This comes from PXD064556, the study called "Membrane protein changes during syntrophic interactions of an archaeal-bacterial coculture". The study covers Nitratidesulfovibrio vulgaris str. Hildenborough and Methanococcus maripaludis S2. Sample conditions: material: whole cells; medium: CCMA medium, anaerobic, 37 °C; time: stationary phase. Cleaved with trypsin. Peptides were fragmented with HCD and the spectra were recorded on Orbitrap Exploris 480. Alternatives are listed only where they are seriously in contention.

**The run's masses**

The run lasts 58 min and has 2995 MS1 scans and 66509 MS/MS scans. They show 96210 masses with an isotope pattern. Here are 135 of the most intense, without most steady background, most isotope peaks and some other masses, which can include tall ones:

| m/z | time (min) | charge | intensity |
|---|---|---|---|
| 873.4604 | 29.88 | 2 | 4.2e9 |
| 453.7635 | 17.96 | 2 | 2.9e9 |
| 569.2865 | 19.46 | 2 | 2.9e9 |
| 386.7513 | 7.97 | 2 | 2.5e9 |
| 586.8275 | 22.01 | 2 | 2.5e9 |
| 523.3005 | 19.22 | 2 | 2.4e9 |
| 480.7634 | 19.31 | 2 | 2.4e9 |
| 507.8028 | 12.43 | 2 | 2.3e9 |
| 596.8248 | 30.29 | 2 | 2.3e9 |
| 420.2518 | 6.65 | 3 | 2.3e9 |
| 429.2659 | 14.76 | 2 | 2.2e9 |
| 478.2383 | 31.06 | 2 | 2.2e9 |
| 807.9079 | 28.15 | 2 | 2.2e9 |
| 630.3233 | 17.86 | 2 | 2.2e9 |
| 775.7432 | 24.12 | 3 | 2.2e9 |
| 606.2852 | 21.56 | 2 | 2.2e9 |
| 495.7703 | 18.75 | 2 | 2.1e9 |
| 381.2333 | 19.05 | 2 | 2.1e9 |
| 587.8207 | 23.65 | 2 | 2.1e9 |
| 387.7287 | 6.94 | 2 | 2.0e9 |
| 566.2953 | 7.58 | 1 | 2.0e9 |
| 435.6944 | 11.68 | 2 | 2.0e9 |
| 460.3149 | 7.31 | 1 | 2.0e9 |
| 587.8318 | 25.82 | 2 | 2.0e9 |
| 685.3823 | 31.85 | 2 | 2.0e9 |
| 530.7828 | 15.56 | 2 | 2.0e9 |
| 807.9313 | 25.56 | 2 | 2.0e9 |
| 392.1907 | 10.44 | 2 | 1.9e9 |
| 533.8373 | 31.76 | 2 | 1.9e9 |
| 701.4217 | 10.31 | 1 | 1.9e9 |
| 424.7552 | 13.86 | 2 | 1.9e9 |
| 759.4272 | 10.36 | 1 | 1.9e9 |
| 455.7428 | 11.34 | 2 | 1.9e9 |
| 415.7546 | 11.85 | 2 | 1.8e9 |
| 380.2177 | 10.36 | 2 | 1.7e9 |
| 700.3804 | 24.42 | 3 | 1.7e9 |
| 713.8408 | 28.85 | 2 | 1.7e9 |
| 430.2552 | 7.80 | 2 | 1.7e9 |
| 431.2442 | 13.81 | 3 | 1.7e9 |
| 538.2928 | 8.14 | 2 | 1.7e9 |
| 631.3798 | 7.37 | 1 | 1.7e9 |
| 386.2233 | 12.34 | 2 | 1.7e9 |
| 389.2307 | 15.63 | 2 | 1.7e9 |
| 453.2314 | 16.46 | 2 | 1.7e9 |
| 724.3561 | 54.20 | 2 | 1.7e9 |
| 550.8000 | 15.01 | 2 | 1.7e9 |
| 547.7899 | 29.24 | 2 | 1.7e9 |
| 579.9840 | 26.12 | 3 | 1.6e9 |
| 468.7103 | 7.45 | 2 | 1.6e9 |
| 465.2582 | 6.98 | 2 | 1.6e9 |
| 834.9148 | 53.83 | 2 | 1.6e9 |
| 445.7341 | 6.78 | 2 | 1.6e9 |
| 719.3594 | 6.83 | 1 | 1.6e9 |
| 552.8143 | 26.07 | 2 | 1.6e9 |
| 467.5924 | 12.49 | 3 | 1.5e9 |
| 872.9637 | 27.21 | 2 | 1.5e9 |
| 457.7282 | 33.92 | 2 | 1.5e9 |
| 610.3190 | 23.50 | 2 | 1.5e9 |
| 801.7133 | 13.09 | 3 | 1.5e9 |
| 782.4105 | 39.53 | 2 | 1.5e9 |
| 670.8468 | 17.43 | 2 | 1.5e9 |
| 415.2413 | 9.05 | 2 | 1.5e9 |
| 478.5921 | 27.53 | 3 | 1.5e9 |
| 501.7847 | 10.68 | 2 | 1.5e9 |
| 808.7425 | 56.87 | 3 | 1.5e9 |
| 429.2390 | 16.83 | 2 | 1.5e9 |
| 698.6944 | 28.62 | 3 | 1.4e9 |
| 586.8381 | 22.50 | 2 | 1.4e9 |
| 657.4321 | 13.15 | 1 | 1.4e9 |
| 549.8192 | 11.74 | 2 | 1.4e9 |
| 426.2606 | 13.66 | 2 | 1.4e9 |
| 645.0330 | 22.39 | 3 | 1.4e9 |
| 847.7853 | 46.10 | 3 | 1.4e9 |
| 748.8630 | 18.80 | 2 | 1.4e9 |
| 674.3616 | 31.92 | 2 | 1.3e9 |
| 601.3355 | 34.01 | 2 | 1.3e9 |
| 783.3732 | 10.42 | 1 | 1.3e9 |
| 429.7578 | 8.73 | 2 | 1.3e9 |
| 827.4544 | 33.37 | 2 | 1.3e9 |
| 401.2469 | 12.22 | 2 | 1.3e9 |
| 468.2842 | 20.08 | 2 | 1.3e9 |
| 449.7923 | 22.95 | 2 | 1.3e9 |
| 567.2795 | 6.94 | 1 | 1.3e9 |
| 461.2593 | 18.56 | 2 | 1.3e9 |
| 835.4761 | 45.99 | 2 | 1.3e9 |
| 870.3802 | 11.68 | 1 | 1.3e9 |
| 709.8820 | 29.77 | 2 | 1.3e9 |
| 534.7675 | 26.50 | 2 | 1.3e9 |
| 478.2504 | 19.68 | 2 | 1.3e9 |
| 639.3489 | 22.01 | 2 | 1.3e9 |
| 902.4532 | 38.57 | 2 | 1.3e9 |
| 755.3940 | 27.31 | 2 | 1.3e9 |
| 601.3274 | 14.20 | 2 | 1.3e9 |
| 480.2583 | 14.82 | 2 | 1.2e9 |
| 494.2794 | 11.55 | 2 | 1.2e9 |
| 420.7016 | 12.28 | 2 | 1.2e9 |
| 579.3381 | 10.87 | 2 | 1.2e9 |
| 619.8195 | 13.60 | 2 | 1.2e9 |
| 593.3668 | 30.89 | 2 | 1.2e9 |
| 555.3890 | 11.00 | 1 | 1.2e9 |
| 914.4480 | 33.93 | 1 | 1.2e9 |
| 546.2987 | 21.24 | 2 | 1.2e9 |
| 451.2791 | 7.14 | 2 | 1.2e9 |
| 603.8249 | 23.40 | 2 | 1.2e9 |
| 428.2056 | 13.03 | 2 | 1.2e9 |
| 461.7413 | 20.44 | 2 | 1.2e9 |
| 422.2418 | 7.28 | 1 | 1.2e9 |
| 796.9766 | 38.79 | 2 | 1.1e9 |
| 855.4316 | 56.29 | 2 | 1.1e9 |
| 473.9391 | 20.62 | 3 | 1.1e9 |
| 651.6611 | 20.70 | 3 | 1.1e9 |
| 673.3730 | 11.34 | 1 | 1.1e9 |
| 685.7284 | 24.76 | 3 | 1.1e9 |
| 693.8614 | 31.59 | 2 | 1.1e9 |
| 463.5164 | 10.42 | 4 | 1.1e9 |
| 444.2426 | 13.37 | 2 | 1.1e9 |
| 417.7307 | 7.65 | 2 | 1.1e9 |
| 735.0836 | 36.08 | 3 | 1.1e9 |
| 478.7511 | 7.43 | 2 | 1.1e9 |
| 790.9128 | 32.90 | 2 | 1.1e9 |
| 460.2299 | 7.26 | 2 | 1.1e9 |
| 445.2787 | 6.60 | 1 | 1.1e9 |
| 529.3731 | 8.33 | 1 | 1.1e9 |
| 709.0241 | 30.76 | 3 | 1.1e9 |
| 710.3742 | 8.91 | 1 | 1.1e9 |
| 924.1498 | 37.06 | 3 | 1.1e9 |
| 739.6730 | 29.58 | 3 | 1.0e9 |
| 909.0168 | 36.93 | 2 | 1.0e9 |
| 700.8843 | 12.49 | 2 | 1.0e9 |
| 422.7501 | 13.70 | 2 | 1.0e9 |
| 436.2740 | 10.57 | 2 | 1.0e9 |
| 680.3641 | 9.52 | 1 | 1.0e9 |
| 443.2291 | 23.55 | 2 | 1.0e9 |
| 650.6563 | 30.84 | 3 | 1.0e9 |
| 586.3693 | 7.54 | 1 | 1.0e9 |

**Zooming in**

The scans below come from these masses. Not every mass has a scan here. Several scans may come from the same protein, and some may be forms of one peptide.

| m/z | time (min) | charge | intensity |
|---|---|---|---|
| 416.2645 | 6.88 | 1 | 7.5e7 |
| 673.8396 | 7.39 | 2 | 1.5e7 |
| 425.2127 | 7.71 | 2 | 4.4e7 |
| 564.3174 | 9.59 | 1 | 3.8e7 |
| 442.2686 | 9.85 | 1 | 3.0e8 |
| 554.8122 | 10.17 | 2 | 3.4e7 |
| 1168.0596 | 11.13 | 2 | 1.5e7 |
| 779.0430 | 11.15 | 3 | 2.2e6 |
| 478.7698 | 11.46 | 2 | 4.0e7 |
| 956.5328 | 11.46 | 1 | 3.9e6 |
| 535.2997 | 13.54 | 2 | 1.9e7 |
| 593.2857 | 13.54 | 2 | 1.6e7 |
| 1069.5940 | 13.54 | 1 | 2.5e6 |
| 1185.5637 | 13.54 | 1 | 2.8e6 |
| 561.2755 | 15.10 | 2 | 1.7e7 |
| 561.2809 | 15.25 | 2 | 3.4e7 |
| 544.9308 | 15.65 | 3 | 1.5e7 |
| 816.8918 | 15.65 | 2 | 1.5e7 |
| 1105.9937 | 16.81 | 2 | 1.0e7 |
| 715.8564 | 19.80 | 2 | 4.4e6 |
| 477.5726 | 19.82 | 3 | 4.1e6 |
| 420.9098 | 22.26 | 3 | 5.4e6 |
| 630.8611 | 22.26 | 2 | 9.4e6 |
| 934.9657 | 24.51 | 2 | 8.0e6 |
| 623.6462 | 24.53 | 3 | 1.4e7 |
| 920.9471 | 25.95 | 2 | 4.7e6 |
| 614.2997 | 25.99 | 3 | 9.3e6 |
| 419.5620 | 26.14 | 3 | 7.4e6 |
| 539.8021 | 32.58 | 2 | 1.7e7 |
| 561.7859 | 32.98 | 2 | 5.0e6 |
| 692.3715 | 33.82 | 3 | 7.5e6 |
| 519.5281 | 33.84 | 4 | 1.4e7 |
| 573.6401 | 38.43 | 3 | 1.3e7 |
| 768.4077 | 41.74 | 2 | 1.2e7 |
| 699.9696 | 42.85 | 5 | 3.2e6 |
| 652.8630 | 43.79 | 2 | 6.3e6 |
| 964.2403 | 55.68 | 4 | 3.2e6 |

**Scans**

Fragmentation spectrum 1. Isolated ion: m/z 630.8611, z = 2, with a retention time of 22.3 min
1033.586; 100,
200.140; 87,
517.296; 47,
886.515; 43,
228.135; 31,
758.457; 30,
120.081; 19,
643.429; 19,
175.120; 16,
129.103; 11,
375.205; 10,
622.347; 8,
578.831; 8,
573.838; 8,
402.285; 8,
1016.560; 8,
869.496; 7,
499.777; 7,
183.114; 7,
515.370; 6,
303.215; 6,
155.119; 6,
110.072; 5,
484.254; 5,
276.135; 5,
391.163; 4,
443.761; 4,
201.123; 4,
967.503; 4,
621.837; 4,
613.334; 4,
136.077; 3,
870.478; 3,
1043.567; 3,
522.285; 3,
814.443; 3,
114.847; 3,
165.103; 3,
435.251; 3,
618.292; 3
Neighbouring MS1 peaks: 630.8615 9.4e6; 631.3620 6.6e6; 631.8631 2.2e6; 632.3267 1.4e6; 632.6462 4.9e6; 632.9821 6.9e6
Proposed peptide: NIFQDQIVKR
ID confidence: secure
From: Glycosyl transferase, family 39 (Dvul_1843, A0A0H3A979, Nitratidesulfovibrio vulgaris)
Identified fragments: 175.120 = y1; 303.215 = y2; 402.285 = y3; 515.370 = y4; 643.429 = y5; 758.457 = y6; 886.515 = y7; 443.761 = y7++; 1033.586 = y8; 517.296 = y8++; 573.838 = y9++; 228.135 = b2; 375.205 = b3; 618.292 = b5; 869.496 = y7-NH3; 435.251 = y7-NH3++; 1016.560 = y8-NH3; 200.140 = a2; 622.347 = precursor-NH3++; 276.135 = int. FQ; 391.163 = int. FQD; 120.081 = Imm-F

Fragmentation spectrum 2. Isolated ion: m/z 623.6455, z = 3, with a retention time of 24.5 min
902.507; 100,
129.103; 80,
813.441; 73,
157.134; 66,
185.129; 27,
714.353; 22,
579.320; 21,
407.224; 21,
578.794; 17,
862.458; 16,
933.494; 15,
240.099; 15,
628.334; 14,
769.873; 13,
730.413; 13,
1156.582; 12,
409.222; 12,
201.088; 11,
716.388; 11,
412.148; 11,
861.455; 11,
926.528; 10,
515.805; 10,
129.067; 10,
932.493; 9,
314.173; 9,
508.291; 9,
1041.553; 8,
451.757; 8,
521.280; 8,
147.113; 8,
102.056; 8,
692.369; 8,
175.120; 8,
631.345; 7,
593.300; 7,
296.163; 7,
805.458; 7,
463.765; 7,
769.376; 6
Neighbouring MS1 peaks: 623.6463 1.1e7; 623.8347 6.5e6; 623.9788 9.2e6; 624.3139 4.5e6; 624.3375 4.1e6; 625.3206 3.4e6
Proposed peptide: AIEQGDVDDLPHAVYAR
ID confidence: secure
From: Cytoskeleton protein RodZ-like C-terminal domain-containing protein (DVU_1900, Q72AU0, Nitratidesulfovibrio vulgaris)
Identified fragments: 175.120 = y1; 409.222 = y3; 508.291 = y4; 716.388 = y6; 813.441 = y7; 407.224 = y7++; 926.528 = y8; 463.765 = y8++; 1041.553 = y9; 521.280 = y9++; 1156.582 = y10; 578.794 = y10++; 628.334 = y11++; 714.353 = y13++; 185.129 = b2; 314.173 = b3; 769.376 = y14-H2O++; 769.873 = y14-NH3++; 296.163 = b3-H2O; 157.134 = a2; 102.056 = Imm-E
Likely also present: EALAMVNEQLK (2+), giving 147.113 = y1; 201.088 = b2; 631.345 = y5; 730.413 = y6; 861.455 = y7; 932.493 = y8

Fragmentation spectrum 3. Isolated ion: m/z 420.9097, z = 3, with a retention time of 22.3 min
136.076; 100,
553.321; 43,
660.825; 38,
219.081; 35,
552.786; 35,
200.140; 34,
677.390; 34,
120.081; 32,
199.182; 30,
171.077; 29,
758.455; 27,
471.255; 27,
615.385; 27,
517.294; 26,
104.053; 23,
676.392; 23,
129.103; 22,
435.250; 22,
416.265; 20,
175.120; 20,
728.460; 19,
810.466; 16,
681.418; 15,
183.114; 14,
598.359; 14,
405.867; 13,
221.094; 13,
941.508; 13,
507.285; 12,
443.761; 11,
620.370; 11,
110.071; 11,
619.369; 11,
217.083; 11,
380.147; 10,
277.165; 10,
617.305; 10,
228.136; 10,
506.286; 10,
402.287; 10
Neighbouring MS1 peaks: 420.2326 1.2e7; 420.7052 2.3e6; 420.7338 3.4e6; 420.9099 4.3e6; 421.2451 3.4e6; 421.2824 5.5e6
The same neutral mass as scan 1, at another charge and at about the same time. Shared peaks include that scan's b2, y1, y3, y6, y7++ and y8++.
Proposed peptide: NIFQDQIVKR
ID confidence: secure
From: Glycosyl transferase, family 39 (Dvul_1843, A0A0H3A979, Nitratidesulfovibrio vulgaris)
Identified fragments: 175.120 = y1; 402.287 = y3; 758.455 = y6; 443.761 = y7++; 517.294 = y8++; 228.136 = b2; 435.250 = y7-NH3++; 200.140 = a2; 120.081 = Imm-F
Likely also present: LDMSEYMEKHAVAR (4+), giving 416.265 = y4; 553.321 = y5; 681.418 = y6; 810.466 = y7; 941.508 = y8

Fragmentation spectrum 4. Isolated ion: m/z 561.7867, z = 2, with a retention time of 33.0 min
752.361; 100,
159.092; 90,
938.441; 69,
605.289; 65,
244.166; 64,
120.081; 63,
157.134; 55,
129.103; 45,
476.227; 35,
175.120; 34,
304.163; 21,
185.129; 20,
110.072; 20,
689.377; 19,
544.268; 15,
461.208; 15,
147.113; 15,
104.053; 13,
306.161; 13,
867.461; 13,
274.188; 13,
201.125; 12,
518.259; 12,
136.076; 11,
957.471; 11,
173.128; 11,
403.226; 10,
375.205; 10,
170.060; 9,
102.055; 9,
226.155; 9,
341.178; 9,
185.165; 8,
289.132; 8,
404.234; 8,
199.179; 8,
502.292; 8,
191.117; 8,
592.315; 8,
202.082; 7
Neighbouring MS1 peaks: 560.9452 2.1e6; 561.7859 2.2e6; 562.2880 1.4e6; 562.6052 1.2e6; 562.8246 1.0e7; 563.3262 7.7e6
Proposed peptide: ALWFSDEVR
ID confidence: secure
From: Glycosyl transferase, family 39 (Dvul_1843, A0A0H3A979, Nitratidesulfovibrio vulgaris)
Identified fragments: 175.120 = y1; 274.188 = y2; 518.259 = y4; 605.289 = y5; 752.361 = y6; 938.441 = y7; 185.129 = b2; 461.208 = y7-NH3++; 157.134 = a2; 102.055 = Imm-E; 120.081 = Imm-F; 159.092 = Imm-W

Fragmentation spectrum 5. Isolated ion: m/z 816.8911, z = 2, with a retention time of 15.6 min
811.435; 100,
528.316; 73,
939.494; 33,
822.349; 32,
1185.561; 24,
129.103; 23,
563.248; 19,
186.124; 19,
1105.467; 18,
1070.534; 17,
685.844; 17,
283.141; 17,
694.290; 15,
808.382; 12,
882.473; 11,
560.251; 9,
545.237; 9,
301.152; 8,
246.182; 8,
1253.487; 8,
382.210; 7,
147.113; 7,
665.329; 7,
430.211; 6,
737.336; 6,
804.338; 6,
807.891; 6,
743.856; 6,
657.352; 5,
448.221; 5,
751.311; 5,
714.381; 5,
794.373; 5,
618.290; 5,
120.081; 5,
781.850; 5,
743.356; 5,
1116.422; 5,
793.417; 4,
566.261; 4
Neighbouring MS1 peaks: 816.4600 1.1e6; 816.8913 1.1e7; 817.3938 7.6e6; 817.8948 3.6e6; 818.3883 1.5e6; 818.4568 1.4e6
Proposed peptide: FDGKDMGAPGEPGQVK
ID confidence: secure
From: Cytoskeleton protein RodZ-like C-terminal domain-containing protein (DVU_1900, Q72AU0, Nitratidesulfovibrio vulgaris)
Identified fragments: 147.113 = y1; 246.182 = y2; 528.316 = y5; 714.381 = y7; 811.435 = y8; 882.473 = y9; 939.494 = y10; 1070.534 = y11; 1185.561 = y12; 685.844 = y14++; 743.356 = y15++; 448.221 = b4; 563.248 = b5; 694.290 = b6; 751.311 = b7; 822.349 = b8; 1105.467 = b11; 129.103 = y1-H2O; 793.417 = y8-H2O; 430.211 = b4-H2O; 545.237 = b5-H2O; 804.338 = b8-H2O; 807.891 = precursor-H2O++; 808.382 = precursor-NH3++; 186.124 = int. GK; 283.141 = int. PGQ; 301.152 = int. DGK; 382.210 = int. PGQV; 566.261 = int. PGEPGQ; 120.081 = Imm-F; 743.856 = y15++ isotope

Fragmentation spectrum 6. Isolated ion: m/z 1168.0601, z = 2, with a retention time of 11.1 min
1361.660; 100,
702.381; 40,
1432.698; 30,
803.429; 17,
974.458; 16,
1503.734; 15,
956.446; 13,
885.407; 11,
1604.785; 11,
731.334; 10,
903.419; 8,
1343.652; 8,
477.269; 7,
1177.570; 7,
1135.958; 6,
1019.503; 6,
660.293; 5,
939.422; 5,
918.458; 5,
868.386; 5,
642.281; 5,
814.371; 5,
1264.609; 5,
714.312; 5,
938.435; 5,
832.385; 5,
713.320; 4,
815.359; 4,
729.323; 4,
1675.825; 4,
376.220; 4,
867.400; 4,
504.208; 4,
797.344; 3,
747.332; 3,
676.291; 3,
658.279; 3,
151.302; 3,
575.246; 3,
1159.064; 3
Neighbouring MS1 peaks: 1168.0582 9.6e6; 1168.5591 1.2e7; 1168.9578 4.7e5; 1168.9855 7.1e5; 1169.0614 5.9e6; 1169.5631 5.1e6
Proposed peptide: GVASSGSNATAAPSGTTDTPGATTQK
ID confidence: secure
From: Glycosyl transferase, family 39 (Dvul_1843, A0A0H3A979, Nitratidesulfovibrio vulgaris)
Identified fragments: 376.220 = y3; 477.269 = y4; 702.381 = y7; 803.429 = y8; 918.458 = y9; 1019.503 = y10; 1177.570 = y12; 1264.609 = y13; 1361.660 = y14; 1432.698 = y15; 1503.734 = y16; 1604.785 = y17; 1675.825 = y18; 660.293 = b8; 731.334 = b9; 832.385 = b10; 903.419 = b11; 974.458 = b12; 1343.652 = y14-H2O; 642.281 = b8-H2O; 713.320 = b9-H2O; 714.312 = b9-NH3; 814.371 = b10-H2O; 815.359 = b10-NH3; 885.407 = b11-H2O; 956.446 = b12-H2O; 1159.064 = precursor-H2O++

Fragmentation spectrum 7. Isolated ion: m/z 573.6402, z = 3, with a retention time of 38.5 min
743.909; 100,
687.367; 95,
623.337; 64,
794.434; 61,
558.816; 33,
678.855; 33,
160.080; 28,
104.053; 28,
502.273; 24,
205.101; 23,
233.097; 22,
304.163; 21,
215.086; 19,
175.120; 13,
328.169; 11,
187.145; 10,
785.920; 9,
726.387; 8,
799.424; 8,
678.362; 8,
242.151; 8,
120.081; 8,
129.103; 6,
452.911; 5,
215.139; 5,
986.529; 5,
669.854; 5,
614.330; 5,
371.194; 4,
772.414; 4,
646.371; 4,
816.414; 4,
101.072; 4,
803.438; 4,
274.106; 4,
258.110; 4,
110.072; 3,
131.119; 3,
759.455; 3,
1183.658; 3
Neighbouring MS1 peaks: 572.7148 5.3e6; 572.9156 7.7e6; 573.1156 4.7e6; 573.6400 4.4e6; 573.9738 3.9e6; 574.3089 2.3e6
Proposed peptide: MTLQELGLMLREER
ID confidence: secure
From: Cytoskeleton protein RodZ-like C-terminal domain-containing protein (DVU_1900, Q72AU0, Nitratidesulfovibrio vulgaris)
Identified fragments: 175.120 = y1; 304.163 = y2; 502.273 = y8++; 558.816 = y9++; 623.337 = y10++; 687.367 = y11++; 743.909 = y12++; 794.434 = y13++; 233.097 = b2; 816.414 = y6-NH3; 614.330 = y10-H2O++; 678.362 = y11-H2O++; 678.855 = y11-NH3++; 785.920 = y13-NH3++; 215.086 = b2-H2O; 328.169 = b3-H2O; 205.101 = a2; 187.145 = int. TL-CO; 215.139 = int. TL; 242.151 = int. LQ; 258.110 = int. QE; 371.194 = int. LQE; 101.072 = Imm-Q; 104.053 = Imm-M

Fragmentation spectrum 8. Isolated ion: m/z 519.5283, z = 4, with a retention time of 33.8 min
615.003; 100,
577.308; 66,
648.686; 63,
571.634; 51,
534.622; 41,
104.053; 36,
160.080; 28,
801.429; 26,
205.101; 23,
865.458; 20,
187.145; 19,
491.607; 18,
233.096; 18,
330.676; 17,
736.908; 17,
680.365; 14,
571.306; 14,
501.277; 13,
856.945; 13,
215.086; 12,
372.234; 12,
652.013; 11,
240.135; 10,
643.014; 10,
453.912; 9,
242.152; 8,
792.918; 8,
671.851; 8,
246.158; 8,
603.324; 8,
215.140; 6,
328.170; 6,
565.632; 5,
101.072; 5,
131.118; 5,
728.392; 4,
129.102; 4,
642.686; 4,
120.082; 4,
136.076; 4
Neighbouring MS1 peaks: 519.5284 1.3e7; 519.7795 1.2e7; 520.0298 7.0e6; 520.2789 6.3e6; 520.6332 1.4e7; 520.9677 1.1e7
Relative to scan 7, the neutral mass is about 356.19 Da heavier. The peaks in common include scan 7's b2. Shifted by that mass, divided by the ion's charge: scan 7's y8++ to 680.365 (y11++ here), y9++ to 736.908 (y12++ here), y10++ to 801.429 (y13++ here), y11++ to 865.458 (y14++ here).
Proposed peptide: MTLQELGLMLREEREAR
ID confidence: secure
From: Cytoskeleton protein RodZ-like C-terminal domain-containing protein (DVU_1900, Q72AU0, Nitratidesulfovibrio vulgaris)
Identified fragments: 246.158 = y2; 330.676 = y5++; 680.365 = y11++; 453.912 = y11+++; 736.908 = y12++; 491.607 = y12+++; 801.429 = y13++; 534.622 = y13+++; 865.458 = y14++; 577.308 = y14+++; 615.003 = y15+++; 648.686 = y16+++; 233.096 = b2; 671.851 = y11-NH3++; 728.392 = y12-NH3++; 792.918 = y13-NH3++; 856.945 = y14-NH3++; 215.086 = b2-H2O; 328.170 = b3-H2O; 205.101 = a2; 187.145 = int. TL-CO; 215.140 = int. TL; 242.152 = int. LQ; 101.072 = Imm-Q; 104.053 = Imm-M

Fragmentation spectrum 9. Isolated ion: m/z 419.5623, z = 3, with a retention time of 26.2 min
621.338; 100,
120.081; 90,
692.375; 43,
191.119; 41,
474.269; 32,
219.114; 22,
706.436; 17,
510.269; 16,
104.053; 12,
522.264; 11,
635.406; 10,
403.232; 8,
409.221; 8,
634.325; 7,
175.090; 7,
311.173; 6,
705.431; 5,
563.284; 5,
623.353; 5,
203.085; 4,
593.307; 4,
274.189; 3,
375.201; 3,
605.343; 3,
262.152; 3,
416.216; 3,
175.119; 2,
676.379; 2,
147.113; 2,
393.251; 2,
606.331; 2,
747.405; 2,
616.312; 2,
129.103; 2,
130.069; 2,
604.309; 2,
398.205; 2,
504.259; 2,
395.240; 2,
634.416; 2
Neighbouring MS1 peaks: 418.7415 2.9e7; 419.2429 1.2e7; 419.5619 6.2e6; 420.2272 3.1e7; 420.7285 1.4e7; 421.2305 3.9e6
Proposed peptide: KGETFALTFSR
ID confidence: secure
From: Cytoskeleton protein RodZ-like C-terminal domain-containing protein (DVU_1900, Q72AU0, Nitratidesulfovibrio vulgaris)
Identified fragments: 175.119 = y1; 262.152 = y2; 409.221 = y3; 510.269 = y4; 623.353 = y5; 416.216 = b4; 563.284 = b5; 634.325 = b6; 747.405 = b7; 605.343 = y5-H2O; 606.331 = y5-NH3; 676.379 = y6-H2O; 398.205 = b4-H2O; 616.312 = b6-H2O; 120.081 = Imm-F

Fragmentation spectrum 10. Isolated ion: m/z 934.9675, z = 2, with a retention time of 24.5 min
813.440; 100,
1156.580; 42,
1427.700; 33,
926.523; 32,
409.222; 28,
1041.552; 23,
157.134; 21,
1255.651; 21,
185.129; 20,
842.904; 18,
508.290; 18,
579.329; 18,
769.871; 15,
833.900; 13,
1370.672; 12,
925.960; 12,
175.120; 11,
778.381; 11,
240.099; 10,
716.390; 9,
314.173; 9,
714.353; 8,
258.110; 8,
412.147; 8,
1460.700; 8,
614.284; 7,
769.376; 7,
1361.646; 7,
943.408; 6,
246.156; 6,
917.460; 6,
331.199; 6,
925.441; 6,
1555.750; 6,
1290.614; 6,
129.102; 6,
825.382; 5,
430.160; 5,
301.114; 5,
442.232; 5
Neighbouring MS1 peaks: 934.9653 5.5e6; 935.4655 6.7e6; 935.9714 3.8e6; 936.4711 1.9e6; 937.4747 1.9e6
Same neutral mass as scan 2, at another charge and at about the same time. The peaks in common include that scan's y3, y4, y6, y7, y8, y9, y10 and y13++.
Proposed peptide: AIEQGDVDDLPHAVYAR
ID confidence: secure
From: Cytoskeleton protein RodZ-like C-terminal domain-containing protein (DVU_1900, Q72AU0, Nitratidesulfovibrio vulgaris)
Identified fragments: 175.120 = y1; 246.156 = y2; 409.222 = y3; 508.290 = y4; 579.329 = y5; 716.390 = y6; 813.440 = y7; 926.523 = y8; 1041.552 = y9; 1156.580 = y10; 1255.651 = y11; 1370.672 = y12; 1427.700 = y13; 714.353 = y13++; 1555.750 = y14; 778.381 = y14++; 842.904 = y15++; 185.129 = b2; 314.173 = b3; 442.232 = b4; 614.284 = b6; 943.408 = b9; 1290.614 = b12; 1361.646 = b13; 1460.700 = b14; 769.376 = y14-H2O++; 769.871 = y14-NH3++; 833.900 = y15-H2O++; 157.134 = a2; 925.960 = precursor-H2O++; 240.099 = int. EQ-H2O; 258.110 = int. EQ; 301.114 = int. QGD; 430.160 = int. EQGD

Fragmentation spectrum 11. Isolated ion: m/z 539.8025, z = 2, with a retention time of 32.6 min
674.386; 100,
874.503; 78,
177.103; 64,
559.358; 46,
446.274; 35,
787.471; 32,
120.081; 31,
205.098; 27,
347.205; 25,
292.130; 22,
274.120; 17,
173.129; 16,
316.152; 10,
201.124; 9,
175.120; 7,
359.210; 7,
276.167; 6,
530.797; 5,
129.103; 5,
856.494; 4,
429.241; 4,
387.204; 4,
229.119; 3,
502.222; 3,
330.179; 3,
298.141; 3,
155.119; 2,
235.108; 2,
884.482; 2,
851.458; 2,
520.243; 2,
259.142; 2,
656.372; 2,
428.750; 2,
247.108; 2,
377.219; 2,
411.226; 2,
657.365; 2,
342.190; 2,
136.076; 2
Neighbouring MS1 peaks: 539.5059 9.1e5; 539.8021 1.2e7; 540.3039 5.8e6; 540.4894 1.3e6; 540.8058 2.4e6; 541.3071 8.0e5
Proposed peptide: GFSLDLVATR
ID confidence: secure
From: Cytoskeleton protein RodZ-like C-terminal domain-containing protein (DVU_1900, Q72AU0, Nitratidesulfovibrio vulgaris)
Identified fragments: 175.120 = y1; 276.167 = y2; 347.205 = y3; 446.274 = y4; 559.358 = y5; 674.386 = y6; 787.471 = y7; 874.503 = y8; 205.098 = b2; 292.130 = b3; 520.243 = b5; 259.142 = y2-NH3; 330.179 = y3-NH3; 656.372 = y6-H2O; 657.365 = y6-NH3; 856.494 = y8-H2O; 428.750 = y8-H2O++; 274.120 = b3-H2O; 387.204 = b4-H2O; 177.103 = a2; 530.797 = precursor-H2O++; 173.129 = int. SL-CO; 201.124 = int. SL; 229.119 = int. LD; 235.108 = int. FS; 298.141 = int. SLD-H2O; 316.152 = int. SLD; 120.081 = Imm-F

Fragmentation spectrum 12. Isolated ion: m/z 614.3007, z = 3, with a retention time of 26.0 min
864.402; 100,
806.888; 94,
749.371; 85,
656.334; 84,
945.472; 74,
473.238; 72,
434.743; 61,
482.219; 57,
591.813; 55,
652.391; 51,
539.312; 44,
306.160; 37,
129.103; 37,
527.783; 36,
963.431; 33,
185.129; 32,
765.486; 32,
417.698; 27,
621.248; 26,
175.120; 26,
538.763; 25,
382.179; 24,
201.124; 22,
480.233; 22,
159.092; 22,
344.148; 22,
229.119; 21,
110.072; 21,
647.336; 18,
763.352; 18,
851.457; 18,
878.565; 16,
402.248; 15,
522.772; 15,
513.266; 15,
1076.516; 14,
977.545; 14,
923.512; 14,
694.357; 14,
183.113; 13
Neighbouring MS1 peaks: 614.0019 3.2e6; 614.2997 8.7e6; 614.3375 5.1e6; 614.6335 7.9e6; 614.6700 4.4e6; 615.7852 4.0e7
Proposed peptide: LDDWEQWPNRPASAR
ID confidence: secure
From: Glycosyl transferase, family 39 (Dvul_1843, A0A0H3A979, Nitratidesulfovibrio vulgaris)
Identified fragments: 175.120 = y1; 434.743 = y8++; 527.783 = y9++; 591.813 = y10++; 656.334 = y11++; 749.371 = y12++; 806.888 = y13++; 864.402 = y14++; 229.119 = b2; 344.148 = b3; 851.457 = y8-NH3; 201.124 = a2; 159.092 = Imm-W

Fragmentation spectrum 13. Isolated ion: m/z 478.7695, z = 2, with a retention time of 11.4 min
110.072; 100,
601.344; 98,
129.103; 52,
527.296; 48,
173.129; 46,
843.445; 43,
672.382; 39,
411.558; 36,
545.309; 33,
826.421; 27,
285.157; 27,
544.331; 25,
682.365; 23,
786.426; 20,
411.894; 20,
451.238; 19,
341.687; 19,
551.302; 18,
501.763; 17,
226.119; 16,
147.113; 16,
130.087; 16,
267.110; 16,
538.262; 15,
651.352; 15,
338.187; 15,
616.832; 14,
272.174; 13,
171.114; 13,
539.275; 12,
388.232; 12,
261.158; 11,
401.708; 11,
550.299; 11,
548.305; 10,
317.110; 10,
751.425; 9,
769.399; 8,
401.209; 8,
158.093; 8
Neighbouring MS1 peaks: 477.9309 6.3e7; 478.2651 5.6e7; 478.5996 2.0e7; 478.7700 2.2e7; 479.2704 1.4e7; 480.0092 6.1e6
Proposed peptide: LGNAGGVNVR
ID confidence: secure
From: Cytoskeleton protein RodZ-like C-terminal domain-containing protein (DVU_1900, Q72AU0, Nitratidesulfovibrio vulgaris)
Identified fragments: 388.232 = y3; 601.344 = y6; 672.382 = y7; 786.426 = y8; 843.445 = y9; 171.114 = b2; 285.157 = b3; 158.093 = y1-NH3; 527.296 = y5-NH3; 769.399 = y8-NH3; 826.421 = y9-NH3; 338.187 = b4-H2O; 551.302 = b7-H2O
Likely also present: SLHEALVHGGVANK (3+), giving 147.113 = y1; 261.158 = y2; 538.262 = b5; 545.309 = y6; 651.352 = b6; 682.365 = y7

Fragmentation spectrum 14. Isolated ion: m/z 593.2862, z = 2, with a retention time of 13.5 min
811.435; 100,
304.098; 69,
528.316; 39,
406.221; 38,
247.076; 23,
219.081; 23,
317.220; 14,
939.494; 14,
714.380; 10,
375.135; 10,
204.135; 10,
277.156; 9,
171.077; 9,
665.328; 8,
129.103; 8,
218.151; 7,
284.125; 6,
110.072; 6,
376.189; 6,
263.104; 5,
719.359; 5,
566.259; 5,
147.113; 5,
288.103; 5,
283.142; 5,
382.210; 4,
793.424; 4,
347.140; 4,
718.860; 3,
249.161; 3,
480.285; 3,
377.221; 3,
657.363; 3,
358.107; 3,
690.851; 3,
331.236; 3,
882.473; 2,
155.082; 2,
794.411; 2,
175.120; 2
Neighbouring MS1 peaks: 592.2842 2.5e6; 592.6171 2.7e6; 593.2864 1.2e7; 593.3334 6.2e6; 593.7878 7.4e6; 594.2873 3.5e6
Compared with scan 5, the neutral mass is about 447.21 Da lighter. The peaks in common include that scan's y1, y5, y7, y8, y9 and y10. Moved by the same mass: that scan's b6 to 247.076 (b2 here), b7 to 304.098 (b3 here), b8 to 375.135 (b4 here).
Proposed peptide: DMGAPGEPGQVK
ID confidence: secure
From: Cytoskeleton protein RodZ-like C-terminal domain-containing protein (DVU_1900, Q72AU0, Nitratidesulfovibrio vulgaris)
Identified fragments: 147.113 = y1; 528.316 = y5; 657.363 = y6; 714.380 = y7; 811.435 = y8; 406.221 = y8++; 882.473 = y9; 939.494 = y10; 247.076 = b2; 304.098 = b3; 375.135 = b4; 129.103 = y1-H2O; 793.424 = y8-H2O; 794.411 = y8-NH3; 219.081 = a2; 347.140 = a4; 155.082 = int. PG; 283.142 = int. PGQ; 284.125 = int. PGE; 382.210 = int. PGQV; 566.259 = int. PGEPGQ

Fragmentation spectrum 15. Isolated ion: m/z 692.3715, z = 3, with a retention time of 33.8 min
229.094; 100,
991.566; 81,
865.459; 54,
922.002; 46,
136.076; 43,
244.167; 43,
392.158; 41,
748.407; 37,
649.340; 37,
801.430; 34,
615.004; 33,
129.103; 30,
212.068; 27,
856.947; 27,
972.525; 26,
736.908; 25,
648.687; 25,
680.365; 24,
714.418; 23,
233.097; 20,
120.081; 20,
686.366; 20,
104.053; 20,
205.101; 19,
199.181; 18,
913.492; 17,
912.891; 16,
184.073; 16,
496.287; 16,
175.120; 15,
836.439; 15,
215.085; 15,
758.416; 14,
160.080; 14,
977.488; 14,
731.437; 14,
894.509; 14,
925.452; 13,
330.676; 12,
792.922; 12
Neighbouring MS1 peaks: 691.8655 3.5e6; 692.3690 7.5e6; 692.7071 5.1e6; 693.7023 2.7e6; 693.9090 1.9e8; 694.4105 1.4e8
The same neutral mass as scan 8, in a different charge state and at about the same time. The peaks in common include scan 8's b2, y5++, y11++, y12++, y13++, y14++, y15+++ and y16+++.
Proposed peptide: MTLQELGLMLREEREAR
ID confidence: probable
From: Cytoskeleton protein RodZ-like C-terminal domain-containing protein (DVU_1900, Q72AU0, Nitratidesulfovibrio vulgaris)
Identified fragments: 175.120 = y1; 330.676 = y5++; 680.365 = y11++; 736.908 = y12++; 801.430 = y13++; 865.459 = y14++; 922.002 = y15++; 615.004 = y15+++; 972.525 = y16++; 648.687 = y16+++; 233.097 = b2; 792.922 = y13-NH3++; 856.947 = y14-NH3++; 913.492 = y15-NH3++; 215.085 = b2-H2O; 205.101 = a2; 686.366 = precursor-H2O+++; 104.053 = Imm-M

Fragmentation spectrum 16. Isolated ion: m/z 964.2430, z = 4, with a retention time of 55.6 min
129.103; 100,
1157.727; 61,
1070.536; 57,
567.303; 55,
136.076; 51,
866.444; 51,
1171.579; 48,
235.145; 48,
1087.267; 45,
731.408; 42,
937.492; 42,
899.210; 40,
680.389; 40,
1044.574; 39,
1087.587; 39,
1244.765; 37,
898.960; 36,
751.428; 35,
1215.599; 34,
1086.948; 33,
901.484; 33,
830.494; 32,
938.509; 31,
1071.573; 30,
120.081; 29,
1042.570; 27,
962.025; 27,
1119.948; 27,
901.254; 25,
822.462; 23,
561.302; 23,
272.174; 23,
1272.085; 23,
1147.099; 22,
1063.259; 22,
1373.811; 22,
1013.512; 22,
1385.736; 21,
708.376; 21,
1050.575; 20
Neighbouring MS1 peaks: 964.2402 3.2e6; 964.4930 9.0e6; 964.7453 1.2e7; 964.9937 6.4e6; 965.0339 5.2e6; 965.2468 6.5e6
Proposed peptide: VYPGTYTFYAGTQLEEITQRDWALLDAALSAHPR
ID confidence: uncertain
From: Glycosyl transferase, family 39 (Dvul_1843, A0A0H3A979, Nitratidesulfovibrio vulgaris), if the peptide is right
Identified fragments: 272.174 = y2; 567.303 = y5; 680.389 = y6; 751.428 = y7; 822.462 = y8; 937.492 = y9; 1050.575 = y10; 901.484 = y16-H2O++; 235.145 = a2; 120.081 = Imm-F; 136.076 = Imm-Y

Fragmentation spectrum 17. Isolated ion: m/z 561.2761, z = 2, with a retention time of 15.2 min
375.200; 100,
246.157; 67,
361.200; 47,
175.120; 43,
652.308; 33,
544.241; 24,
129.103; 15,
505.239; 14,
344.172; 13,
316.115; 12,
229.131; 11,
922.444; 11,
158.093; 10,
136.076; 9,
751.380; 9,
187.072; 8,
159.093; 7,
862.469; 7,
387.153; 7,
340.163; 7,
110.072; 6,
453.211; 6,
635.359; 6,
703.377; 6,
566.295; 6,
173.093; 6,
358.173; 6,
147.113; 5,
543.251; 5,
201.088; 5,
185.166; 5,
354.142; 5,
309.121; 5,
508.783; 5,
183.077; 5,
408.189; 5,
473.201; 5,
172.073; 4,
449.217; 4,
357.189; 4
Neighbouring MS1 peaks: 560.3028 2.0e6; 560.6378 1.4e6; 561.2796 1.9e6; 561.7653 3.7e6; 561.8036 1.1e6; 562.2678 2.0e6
Proposed peptide: EGYHPLSYR
ID confidence: probable
From: Glycosyl transferase, family 39 (Dvul_1843, A0A0H3A979, Nitratidesulfovibrio vulgaris)
Identified fragments: 175.120 = y1; 635.359 = y5; 187.072 = b2; 158.093 = y1-NH3; 408.189 = y3-NH3; 340.163 = b6-H2O++; 110.072 = Imm-H; 136.076 = Imm-Y

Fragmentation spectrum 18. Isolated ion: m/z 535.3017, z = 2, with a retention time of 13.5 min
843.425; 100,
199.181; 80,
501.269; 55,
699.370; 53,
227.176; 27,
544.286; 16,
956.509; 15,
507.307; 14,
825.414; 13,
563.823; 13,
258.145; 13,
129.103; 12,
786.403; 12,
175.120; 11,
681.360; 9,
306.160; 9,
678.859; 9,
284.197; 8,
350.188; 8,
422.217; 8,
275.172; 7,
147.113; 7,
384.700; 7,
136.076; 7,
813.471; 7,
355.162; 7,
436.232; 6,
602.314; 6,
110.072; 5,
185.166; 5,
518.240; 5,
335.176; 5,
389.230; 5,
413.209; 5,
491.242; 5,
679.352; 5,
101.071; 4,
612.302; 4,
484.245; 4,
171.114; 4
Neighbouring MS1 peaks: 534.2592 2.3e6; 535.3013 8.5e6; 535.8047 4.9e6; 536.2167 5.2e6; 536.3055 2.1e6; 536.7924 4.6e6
Proposed peptide: LLGSPTPEQK
ID confidence: secure
From: Cytoskeleton protein RodZ-like C-terminal domain-containing protein (DVU_1900, Q72AU0, Nitratidesulfovibrio vulgaris)
Identified fragments: 147.113 = y1; 275.172 = y2; 501.269 = y4; 602.314 = y5; 699.370 = y6; 350.188 = y6++; 786.403 = y7; 843.425 = y8; 422.217 = y8++; 956.509 = y9; 227.176 = b2; 284.197 = b3; 129.103 = y1-H2O; 258.145 = y2-NH3; 484.245 = y4-NH3; 681.360 = y6-H2O; 384.700 = y7-H2O++; 825.414 = y8-H2O; 413.209 = y8-H2O++; 199.181 = a2; 171.114 = int. LG; 355.162 = int. PEQ; 101.071 = Imm-Q

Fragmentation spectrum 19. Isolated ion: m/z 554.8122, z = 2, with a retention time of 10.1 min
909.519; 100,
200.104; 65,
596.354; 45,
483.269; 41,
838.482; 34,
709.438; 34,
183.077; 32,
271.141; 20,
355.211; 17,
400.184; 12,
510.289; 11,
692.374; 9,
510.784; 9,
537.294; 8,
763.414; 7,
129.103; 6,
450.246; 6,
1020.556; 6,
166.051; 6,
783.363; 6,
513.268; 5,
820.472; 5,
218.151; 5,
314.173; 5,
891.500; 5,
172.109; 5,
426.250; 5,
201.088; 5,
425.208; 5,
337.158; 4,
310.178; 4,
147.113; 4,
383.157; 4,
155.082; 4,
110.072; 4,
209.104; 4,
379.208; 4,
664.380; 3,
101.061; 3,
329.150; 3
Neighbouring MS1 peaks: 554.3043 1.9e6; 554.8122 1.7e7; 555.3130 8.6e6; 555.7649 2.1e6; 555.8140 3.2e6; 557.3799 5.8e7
Proposed peptide: AQAEIIGAHAK
ID confidence: secure
From: Glycosyl transferase, family 39 (Dvul_1843, A0A0H3A979, Nitratidesulfovibrio vulgaris)
Identified fragments: 147.113 = y1; 218.151 = y2; 355.211 = y3; 426.250 = y4; 483.269 = y5; 596.354 = y6; 709.438 = y7; 838.482 = y8; 909.519 = y9; 200.104 = b2; 271.141 = b3; 400.184 = b4; 513.268 = b5; 129.103 = y1-H2O; 820.472 = y8-H2O; 891.500 = y9-H2O; 1020.556 = y10-NH3; 510.289 = y10-H2O++; 510.784 = y10-NH3++; 183.077 = b2-NH3; 383.157 = b4-NH3; 172.109 = a2; 201.088 = int. AE; 209.104 = int. AH; 314.173 = int. AEI; 329.150 = int. QAE; 379.208 = int. IGAH; 110.072 = Imm-H

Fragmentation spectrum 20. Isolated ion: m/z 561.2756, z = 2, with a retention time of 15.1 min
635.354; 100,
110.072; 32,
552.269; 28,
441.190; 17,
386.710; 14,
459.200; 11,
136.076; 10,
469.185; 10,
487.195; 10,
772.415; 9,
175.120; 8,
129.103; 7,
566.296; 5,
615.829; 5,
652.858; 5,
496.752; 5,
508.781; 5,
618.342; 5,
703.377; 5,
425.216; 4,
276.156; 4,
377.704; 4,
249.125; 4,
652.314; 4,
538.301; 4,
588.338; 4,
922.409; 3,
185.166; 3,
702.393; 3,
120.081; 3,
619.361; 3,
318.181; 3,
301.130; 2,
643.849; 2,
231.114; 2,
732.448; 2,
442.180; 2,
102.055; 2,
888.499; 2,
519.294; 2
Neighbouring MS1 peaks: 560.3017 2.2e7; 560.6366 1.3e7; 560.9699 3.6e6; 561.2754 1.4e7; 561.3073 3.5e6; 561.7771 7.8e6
Proposed peptide: EGYHPLSYR
ID confidence: secure
From: Glycosyl transferase, family 39 (Dvul_1843, A0A0H3A979, Nitratidesulfovibrio vulgaris)
Identified fragments: 175.120 = y1; 425.216 = y3; 538.301 = y4; 635.354 = y5; 318.181 = y5++; 772.415 = y6; 386.710 = y6++; 496.752 = y8++; 487.195 = b4; 377.704 = y6-H2O++; 469.185 = b4-H2O; 102.055 = a1; 459.200 = a4; 552.269 = precursor-H2O++; 301.130 = int. YH; 110.072 = Imm-H; 136.076 = Imm-Y

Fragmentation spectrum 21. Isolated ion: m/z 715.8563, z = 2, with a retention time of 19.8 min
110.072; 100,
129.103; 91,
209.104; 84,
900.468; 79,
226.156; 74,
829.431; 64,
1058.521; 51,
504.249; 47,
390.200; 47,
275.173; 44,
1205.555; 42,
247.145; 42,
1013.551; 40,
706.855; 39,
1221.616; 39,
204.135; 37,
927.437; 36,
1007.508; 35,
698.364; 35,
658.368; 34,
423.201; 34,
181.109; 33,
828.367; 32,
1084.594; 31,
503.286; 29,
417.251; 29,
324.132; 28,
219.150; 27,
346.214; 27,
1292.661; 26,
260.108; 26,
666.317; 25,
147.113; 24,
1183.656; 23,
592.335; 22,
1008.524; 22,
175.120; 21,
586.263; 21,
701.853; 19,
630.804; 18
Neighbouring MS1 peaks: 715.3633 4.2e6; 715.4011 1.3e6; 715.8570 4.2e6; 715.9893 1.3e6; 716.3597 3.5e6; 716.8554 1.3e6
Proposed peptide: HADVYQNVIDAGK with an M+1 precursor
ID confidence: probable
From: Glycosyl transferase, family 39 (Dvul_1843, A0A0H3A979, Nitratidesulfovibrio vulgaris)
Identified fragments: 147.113 = y1; 204.135 = y2; 275.173 = y3; 390.200 = y4; 503.286 = y5; 1221.616 = y11; 1292.661 = y12; 209.104 = b2; 324.132 = b3; 423.201 = b4; 586.263 = b5; 828.367 = b7; 927.437 = b8; 129.103 = y1-H2O; 181.109 = a2; 110.072 = Imm-H

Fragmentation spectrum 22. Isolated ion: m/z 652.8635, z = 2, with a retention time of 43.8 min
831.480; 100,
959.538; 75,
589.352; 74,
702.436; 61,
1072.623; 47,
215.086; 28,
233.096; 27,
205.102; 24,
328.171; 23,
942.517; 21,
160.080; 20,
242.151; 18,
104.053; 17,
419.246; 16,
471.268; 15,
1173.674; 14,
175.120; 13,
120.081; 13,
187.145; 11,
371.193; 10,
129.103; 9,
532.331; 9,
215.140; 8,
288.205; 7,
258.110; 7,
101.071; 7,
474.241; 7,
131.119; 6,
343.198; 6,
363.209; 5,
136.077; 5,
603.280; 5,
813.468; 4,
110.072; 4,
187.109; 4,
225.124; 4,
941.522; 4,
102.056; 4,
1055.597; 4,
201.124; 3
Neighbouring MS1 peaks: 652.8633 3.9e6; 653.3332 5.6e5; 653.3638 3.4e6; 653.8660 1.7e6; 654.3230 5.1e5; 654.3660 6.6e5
Proposed peptide: MTLQELGLMLR
ID confidence: secure
From: Cytoskeleton protein RodZ-like C-terminal domain-containing protein (DVU_1900, Q72AU0, Nitratidesulfovibrio vulgaris)
Identified fragments: 175.120 = y1; 288.205 = y2; 419.246 = y3; 532.331 = y4; 589.352 = y5; 702.436 = y6; 831.480 = y7; 959.538 = y8; 1072.623 = y9; 1173.674 = y10; 233.096 = b2; 474.241 = b4; 603.280 = b5; 813.468 = y7-H2O; 941.522 = y8-H2O; 942.517 = y8-NH3; 471.268 = y8-H2O++; 1055.597 = y9-NH3; 215.086 = b2-H2O; 328.171 = b3-H2O; 205.102 = a2; 187.145 = int. TL-CO; 215.140 = int. TL; 242.151 = int. LQ; 258.110 = int. QE; 343.198 = int. TLQ; 371.193 = int. LQE; 101.071 = Imm-Q; 102.056 = Imm-E; 104.053 = Imm-M

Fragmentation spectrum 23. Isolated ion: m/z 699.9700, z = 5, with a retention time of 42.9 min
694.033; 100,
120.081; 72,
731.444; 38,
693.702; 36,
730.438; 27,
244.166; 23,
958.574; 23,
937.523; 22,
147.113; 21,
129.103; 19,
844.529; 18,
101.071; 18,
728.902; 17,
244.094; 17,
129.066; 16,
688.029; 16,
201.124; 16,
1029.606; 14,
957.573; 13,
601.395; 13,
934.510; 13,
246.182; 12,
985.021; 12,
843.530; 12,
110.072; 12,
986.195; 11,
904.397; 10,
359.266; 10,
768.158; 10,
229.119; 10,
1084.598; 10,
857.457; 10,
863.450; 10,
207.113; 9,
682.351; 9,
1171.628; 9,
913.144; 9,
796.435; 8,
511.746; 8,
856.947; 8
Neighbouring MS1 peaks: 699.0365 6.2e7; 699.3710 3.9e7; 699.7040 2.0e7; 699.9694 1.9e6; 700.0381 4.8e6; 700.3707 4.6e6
Proposed peptide: unassigned

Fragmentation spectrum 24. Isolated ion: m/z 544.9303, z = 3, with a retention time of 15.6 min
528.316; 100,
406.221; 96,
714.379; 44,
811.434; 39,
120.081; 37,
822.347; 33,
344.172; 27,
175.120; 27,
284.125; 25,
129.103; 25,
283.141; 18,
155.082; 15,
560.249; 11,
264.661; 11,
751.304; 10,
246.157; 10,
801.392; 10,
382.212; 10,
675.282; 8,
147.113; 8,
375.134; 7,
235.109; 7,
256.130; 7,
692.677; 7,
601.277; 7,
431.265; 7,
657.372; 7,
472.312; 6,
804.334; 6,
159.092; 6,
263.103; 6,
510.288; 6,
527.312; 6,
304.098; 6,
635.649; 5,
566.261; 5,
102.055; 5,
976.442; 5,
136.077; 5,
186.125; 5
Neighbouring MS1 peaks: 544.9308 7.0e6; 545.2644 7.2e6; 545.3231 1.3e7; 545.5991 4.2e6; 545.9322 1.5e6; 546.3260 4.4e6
Same neutral mass as scan 5, in a different charge state and at about the same time. The peaks in common include that scan's b7, b8, y1, y5, y7 and y8.
Proposed peptide: FDGKDMGAPGEPGQVK
ID confidence: probable
From: Cytoskeleton protein RodZ-like C-terminal domain-containing protein (DVU_1900, Q72AU0, Nitratidesulfovibrio vulgaris)
Identified fragments: 147.113 = y1; 431.265 = y4; 528.316 = y5; 264.661 = y5++; 714.379 = y7; 811.434 = y8; 406.221 = y8++; 263.103 = b2; 751.304 = b7; 822.347 = b8; 129.103 = y1-H2O; 804.334 = b8-H2O; 235.109 = a2; 155.082 = int. PG; 186.125 = int. GK; 283.141 = int. PGQ; 284.125 = int. PGE; 304.098 = int. DMG; 375.134 = int. DMGA; 382.212 = int. PGQV; 566.261 = int. PGEPGQ; 102.055 = Imm-E; 120.081 = Imm-F

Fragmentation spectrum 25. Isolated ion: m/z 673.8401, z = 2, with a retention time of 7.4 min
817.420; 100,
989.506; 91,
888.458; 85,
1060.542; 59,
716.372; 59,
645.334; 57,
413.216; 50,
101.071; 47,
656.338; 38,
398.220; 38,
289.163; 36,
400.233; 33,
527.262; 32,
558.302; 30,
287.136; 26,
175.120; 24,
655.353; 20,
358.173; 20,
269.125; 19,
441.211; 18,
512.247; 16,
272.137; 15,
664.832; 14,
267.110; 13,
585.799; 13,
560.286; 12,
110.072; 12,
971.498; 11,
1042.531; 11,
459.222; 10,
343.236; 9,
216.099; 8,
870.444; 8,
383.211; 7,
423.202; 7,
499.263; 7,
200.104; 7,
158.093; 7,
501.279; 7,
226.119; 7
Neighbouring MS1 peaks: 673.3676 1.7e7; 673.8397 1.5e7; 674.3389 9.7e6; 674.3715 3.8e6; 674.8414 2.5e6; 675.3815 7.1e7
Proposed peptide: ASQATATASGTPQR
ID confidence: secure
From: Glycosyl transferase, family 39 (Dvul_1843, A0A0H3A979, Nitratidesulfovibrio vulgaris)
Identified fragments: 175.120 = y1; 400.233 = y3; 501.279 = y4; 558.302 = y5; 645.334 = y6; 716.372 = y7; 817.420 = y8; 888.458 = y9; 989.506 = y10; 1060.542 = y11; 287.136 = b3; 358.173 = b4; 459.222 = b5; 158.093 = y1-NH3; 870.444 = y9-H2O; 971.498 = y10-H2O; 1042.531 = y11-H2O; 585.799 = y12-H2O++; 269.125 = b3-H2O; 441.211 = b5-H2O; 512.247 = b6-H2O; 664.832 = precursor-H2O++; 200.104 = int. QA; 216.099 = int. SQ; 226.119 = int. PQ; 101.071 = Imm-Q

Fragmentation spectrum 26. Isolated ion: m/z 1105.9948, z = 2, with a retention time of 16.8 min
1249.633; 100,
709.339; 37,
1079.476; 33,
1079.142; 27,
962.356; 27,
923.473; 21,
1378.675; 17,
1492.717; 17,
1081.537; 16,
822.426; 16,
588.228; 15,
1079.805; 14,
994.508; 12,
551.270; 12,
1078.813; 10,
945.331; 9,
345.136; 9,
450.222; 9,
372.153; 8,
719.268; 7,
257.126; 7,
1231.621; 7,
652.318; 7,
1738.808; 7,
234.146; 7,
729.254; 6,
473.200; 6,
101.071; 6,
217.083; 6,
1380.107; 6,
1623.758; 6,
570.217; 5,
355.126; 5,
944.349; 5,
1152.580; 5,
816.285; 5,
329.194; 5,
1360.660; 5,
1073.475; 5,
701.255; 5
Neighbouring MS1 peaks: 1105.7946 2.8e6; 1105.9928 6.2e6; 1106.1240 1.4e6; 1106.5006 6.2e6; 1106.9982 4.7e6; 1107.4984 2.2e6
Proposed peptide: SEQQDMNEPASATLGTTSESK
ID confidence: secure
From: Glycosyl transferase, family 39 (Dvul_1843, A0A0H3A979, Nitratidesulfovibrio vulgaris)
Identified fragments: 234.146 = y2; 450.222 = y4; 551.270 = y5; 652.318 = y6; 709.339 = y7; 822.426 = y8; 923.473 = y9; 994.508 = y10; 1081.537 = y11; 1152.580 = y12; 1249.633 = y13; 1378.675 = y14; 1492.717 = y15; 1623.758 = y16; 217.083 = b2; 473.200 = b4; 588.228 = b5; 719.268 = b6; 962.356 = b8; 1231.621 = y13-H2O; 1360.660 = y14-H2O; 570.217 = b5-H2O; 701.255 = b6-H2O; 816.285 = b7-NH3; 944.349 = b8-H2O; 945.331 = b8-NH3; 257.126 = int. QQ; 372.153 = int. QQD; 101.071 = Imm-Q

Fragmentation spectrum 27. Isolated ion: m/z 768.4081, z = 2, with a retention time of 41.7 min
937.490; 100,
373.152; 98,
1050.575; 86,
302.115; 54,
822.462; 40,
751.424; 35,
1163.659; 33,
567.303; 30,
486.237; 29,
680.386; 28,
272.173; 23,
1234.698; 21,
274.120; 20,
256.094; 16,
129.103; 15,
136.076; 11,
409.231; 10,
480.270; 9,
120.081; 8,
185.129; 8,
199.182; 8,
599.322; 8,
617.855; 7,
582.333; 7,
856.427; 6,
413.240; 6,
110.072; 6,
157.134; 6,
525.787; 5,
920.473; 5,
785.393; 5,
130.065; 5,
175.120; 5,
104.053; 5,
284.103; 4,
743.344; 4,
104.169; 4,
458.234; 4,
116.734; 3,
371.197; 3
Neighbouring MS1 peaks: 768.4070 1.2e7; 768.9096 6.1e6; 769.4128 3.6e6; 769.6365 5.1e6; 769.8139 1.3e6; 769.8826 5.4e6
Proposed peptide: DWALLDAALSAHPR
ID confidence: secure
From: Glycosyl transferase, family 39 (Dvul_1843, A0A0H3A979, Nitratidesulfovibrio vulgaris)
Identified fragments: 175.120 = y1; 272.173 = y2; 409.231 = y3; 480.270 = y4; 567.303 = y5; 680.386 = y6; 751.424 = y7; 822.462 = y8; 937.490 = y9; 1050.575 = y10; 525.787 = y10++; 1163.659 = y11; 582.333 = y11++; 1234.698 = y12; 617.855 = y12++; 302.115 = b2; 373.152 = b3; 486.237 = b4; 599.322 = b5; 785.393 = b7; 856.427 = b8; 284.103 = b2-H2O; 274.120 = a2; 157.134 = int. AL-CO; 185.129 = int. AL; 371.197 = int. LDAA; 413.240 = int. ALLD; 110.072 = Imm-H

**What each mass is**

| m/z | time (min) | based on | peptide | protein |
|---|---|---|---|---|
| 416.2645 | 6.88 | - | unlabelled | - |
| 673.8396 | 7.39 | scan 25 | ASQATATASGTPQR | Glycosyl transferase, family 39 (A0A0H3A979) |
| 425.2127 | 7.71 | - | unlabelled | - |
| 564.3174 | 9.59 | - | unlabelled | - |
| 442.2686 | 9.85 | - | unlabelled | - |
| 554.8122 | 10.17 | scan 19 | AQAEIIGAHAK | Glycosyl transferase, family 39 (A0A0H3A979) |
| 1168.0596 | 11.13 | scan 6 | GVASSGSNATAAPSGTTDTPGATTQK | Glycosyl transferase, family 39 (A0A0H3A979) |
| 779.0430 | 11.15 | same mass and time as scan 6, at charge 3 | GVASSGSNATAAPSGTTDTPGATTQK | Glycosyl transferase, family 39 (A0A0H3A979) |
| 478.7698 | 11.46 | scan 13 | LGNAGGVNVR | Cytoskeleton protein RodZ-like C-terminal domain-containing protein (Q72AU0) |
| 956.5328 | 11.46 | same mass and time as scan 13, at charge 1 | LGNAGGVNVR | Cytoskeleton protein RodZ-like C-terminal domain-containing protein (Q72AU0) |
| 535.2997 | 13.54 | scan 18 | LLGSPTPEQK | Cytoskeleton protein RodZ-like C-terminal domain-containing protein (Q72AU0) |
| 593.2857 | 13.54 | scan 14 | DMGAPGEPGQVK | Cytoskeleton protein RodZ-like C-terminal domain-containing protein (Q72AU0) |
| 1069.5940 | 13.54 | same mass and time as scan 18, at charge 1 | LLGSPTPEQK | Cytoskeleton protein RodZ-like C-terminal domain-containing protein (Q72AU0) |
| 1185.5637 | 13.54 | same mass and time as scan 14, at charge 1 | DMGAPGEPGQVK | Cytoskeleton protein RodZ-like C-terminal domain-containing protein (Q72AU0) |
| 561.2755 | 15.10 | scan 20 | EGYHPLSYR | Glycosyl transferase, family 39 (A0A0H3A979) |
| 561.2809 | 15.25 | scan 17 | EGYHPLSYR | Glycosyl transferase, family 39 (A0A0H3A979) |
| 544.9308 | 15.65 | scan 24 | FDGKDMGAPGEPGQVK | Cytoskeleton protein RodZ-like C-terminal domain-containing protein (Q72AU0) |
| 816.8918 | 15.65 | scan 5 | FDGKDMGAPGEPGQVK | Cytoskeleton protein RodZ-like C-terminal domain-containing protein (Q72AU0) |
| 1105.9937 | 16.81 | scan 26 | SEQQDMNEPASATLGTTSESK | Glycosyl transferase, family 39 (A0A0H3A979) |
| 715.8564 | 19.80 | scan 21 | HADVYQNVIDAGK with an M+1 precursor | Glycosyl transferase, family 39 (A0A0H3A979) |
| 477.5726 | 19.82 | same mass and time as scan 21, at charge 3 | HADVYQNVIDAGK with an M+1 precursor | Glycosyl transferase, family 39 (A0A0H3A979) |
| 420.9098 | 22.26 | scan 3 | NIFQDQIVKR | Glycosyl transferase, family 39 (A0A0H3A979) |
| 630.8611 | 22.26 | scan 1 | NIFQDQIVKR | Glycosyl transferase, family 39 (A0A0H3A979) |
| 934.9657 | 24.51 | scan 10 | AIEQGDVDDLPHAVYAR | Cytoskeleton protein RodZ-like C-terminal domain-containing protein (Q72AU0) |
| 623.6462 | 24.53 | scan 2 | AIEQGDVDDLPHAVYAR | Cytoskeleton protein RodZ-like C-terminal domain-containing protein (Q72AU0) |
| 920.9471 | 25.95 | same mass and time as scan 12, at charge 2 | LDDWEQWPNRPASAR | Glycosyl transferase, family 39 (A0A0H3A979) |
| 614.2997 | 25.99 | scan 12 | LDDWEQWPNRPASAR | Glycosyl transferase, family 39 (A0A0H3A979) |
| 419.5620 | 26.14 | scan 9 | KGETFALTFSR | Cytoskeleton protein RodZ-like C-terminal domain-containing protein (Q72AU0) |
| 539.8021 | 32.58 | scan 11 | GFSLDLVATR | Cytoskeleton protein RodZ-like C-terminal domain-containing protein (Q72AU0) |
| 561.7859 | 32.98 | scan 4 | ALWFSDEVR | Glycosyl transferase, family 39 (A0A0H3A979) |
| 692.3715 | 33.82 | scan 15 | MTLQELGLMLREEREAR | Cytoskeleton protein RodZ-like C-terminal domain-containing protein (Q72AU0) |
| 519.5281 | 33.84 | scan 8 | MTLQELGLMLREEREAR | Cytoskeleton protein RodZ-like C-terminal domain-containing protein (Q72AU0) |
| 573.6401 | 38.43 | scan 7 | MTLQELGLMLREER | Cytoskeleton protein RodZ-like C-terminal domain-containing protein (Q72AU0) |
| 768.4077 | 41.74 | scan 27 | DWALLDAALSAHPR | Glycosyl transferase, family 39 (A0A0H3A979) |
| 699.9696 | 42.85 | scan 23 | unlabelled | - |
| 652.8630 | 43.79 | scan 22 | MTLQELGLMLR | Cytoskeleton protein RodZ-like C-terminal domain-containing protein (Q72AU0) |
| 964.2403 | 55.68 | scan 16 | VYPGTYTFYAGTQLEEITQRDWALLDAALSAHPR (uncertain) | Glycosyl transferase, family 39 (A0A0H3A979), if the peptide is right |

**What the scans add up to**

- Scans 1, 3, 4, 6, 12, 17, 19, 20, 21, 25, 26 and 27: 10 peptides of Glycosyl transferase, family 39 (Dvul_1843, A0A0H3A979, Nitratidesulfovibrio vulgaris). These scans cover residues 2-62, 96-117, 306-315, 525-544, 565-578 and 585-599 of its 730 residues. Scan 16 may belong here too.
- Scans 2, 5, 7, 8, 9, 10, 11, 13, 14, 15, 18, 22 and 24: 10 peptides of Cytoskeleton protein RodZ-like C-terminal domain-containing protein (DVU_1900, Q72AU0, Nitratidesulfovibrio vulgaris). These scans cover residues 1-27, 37-53, 205-214, 264-274 and 280-305 of its 313 residues.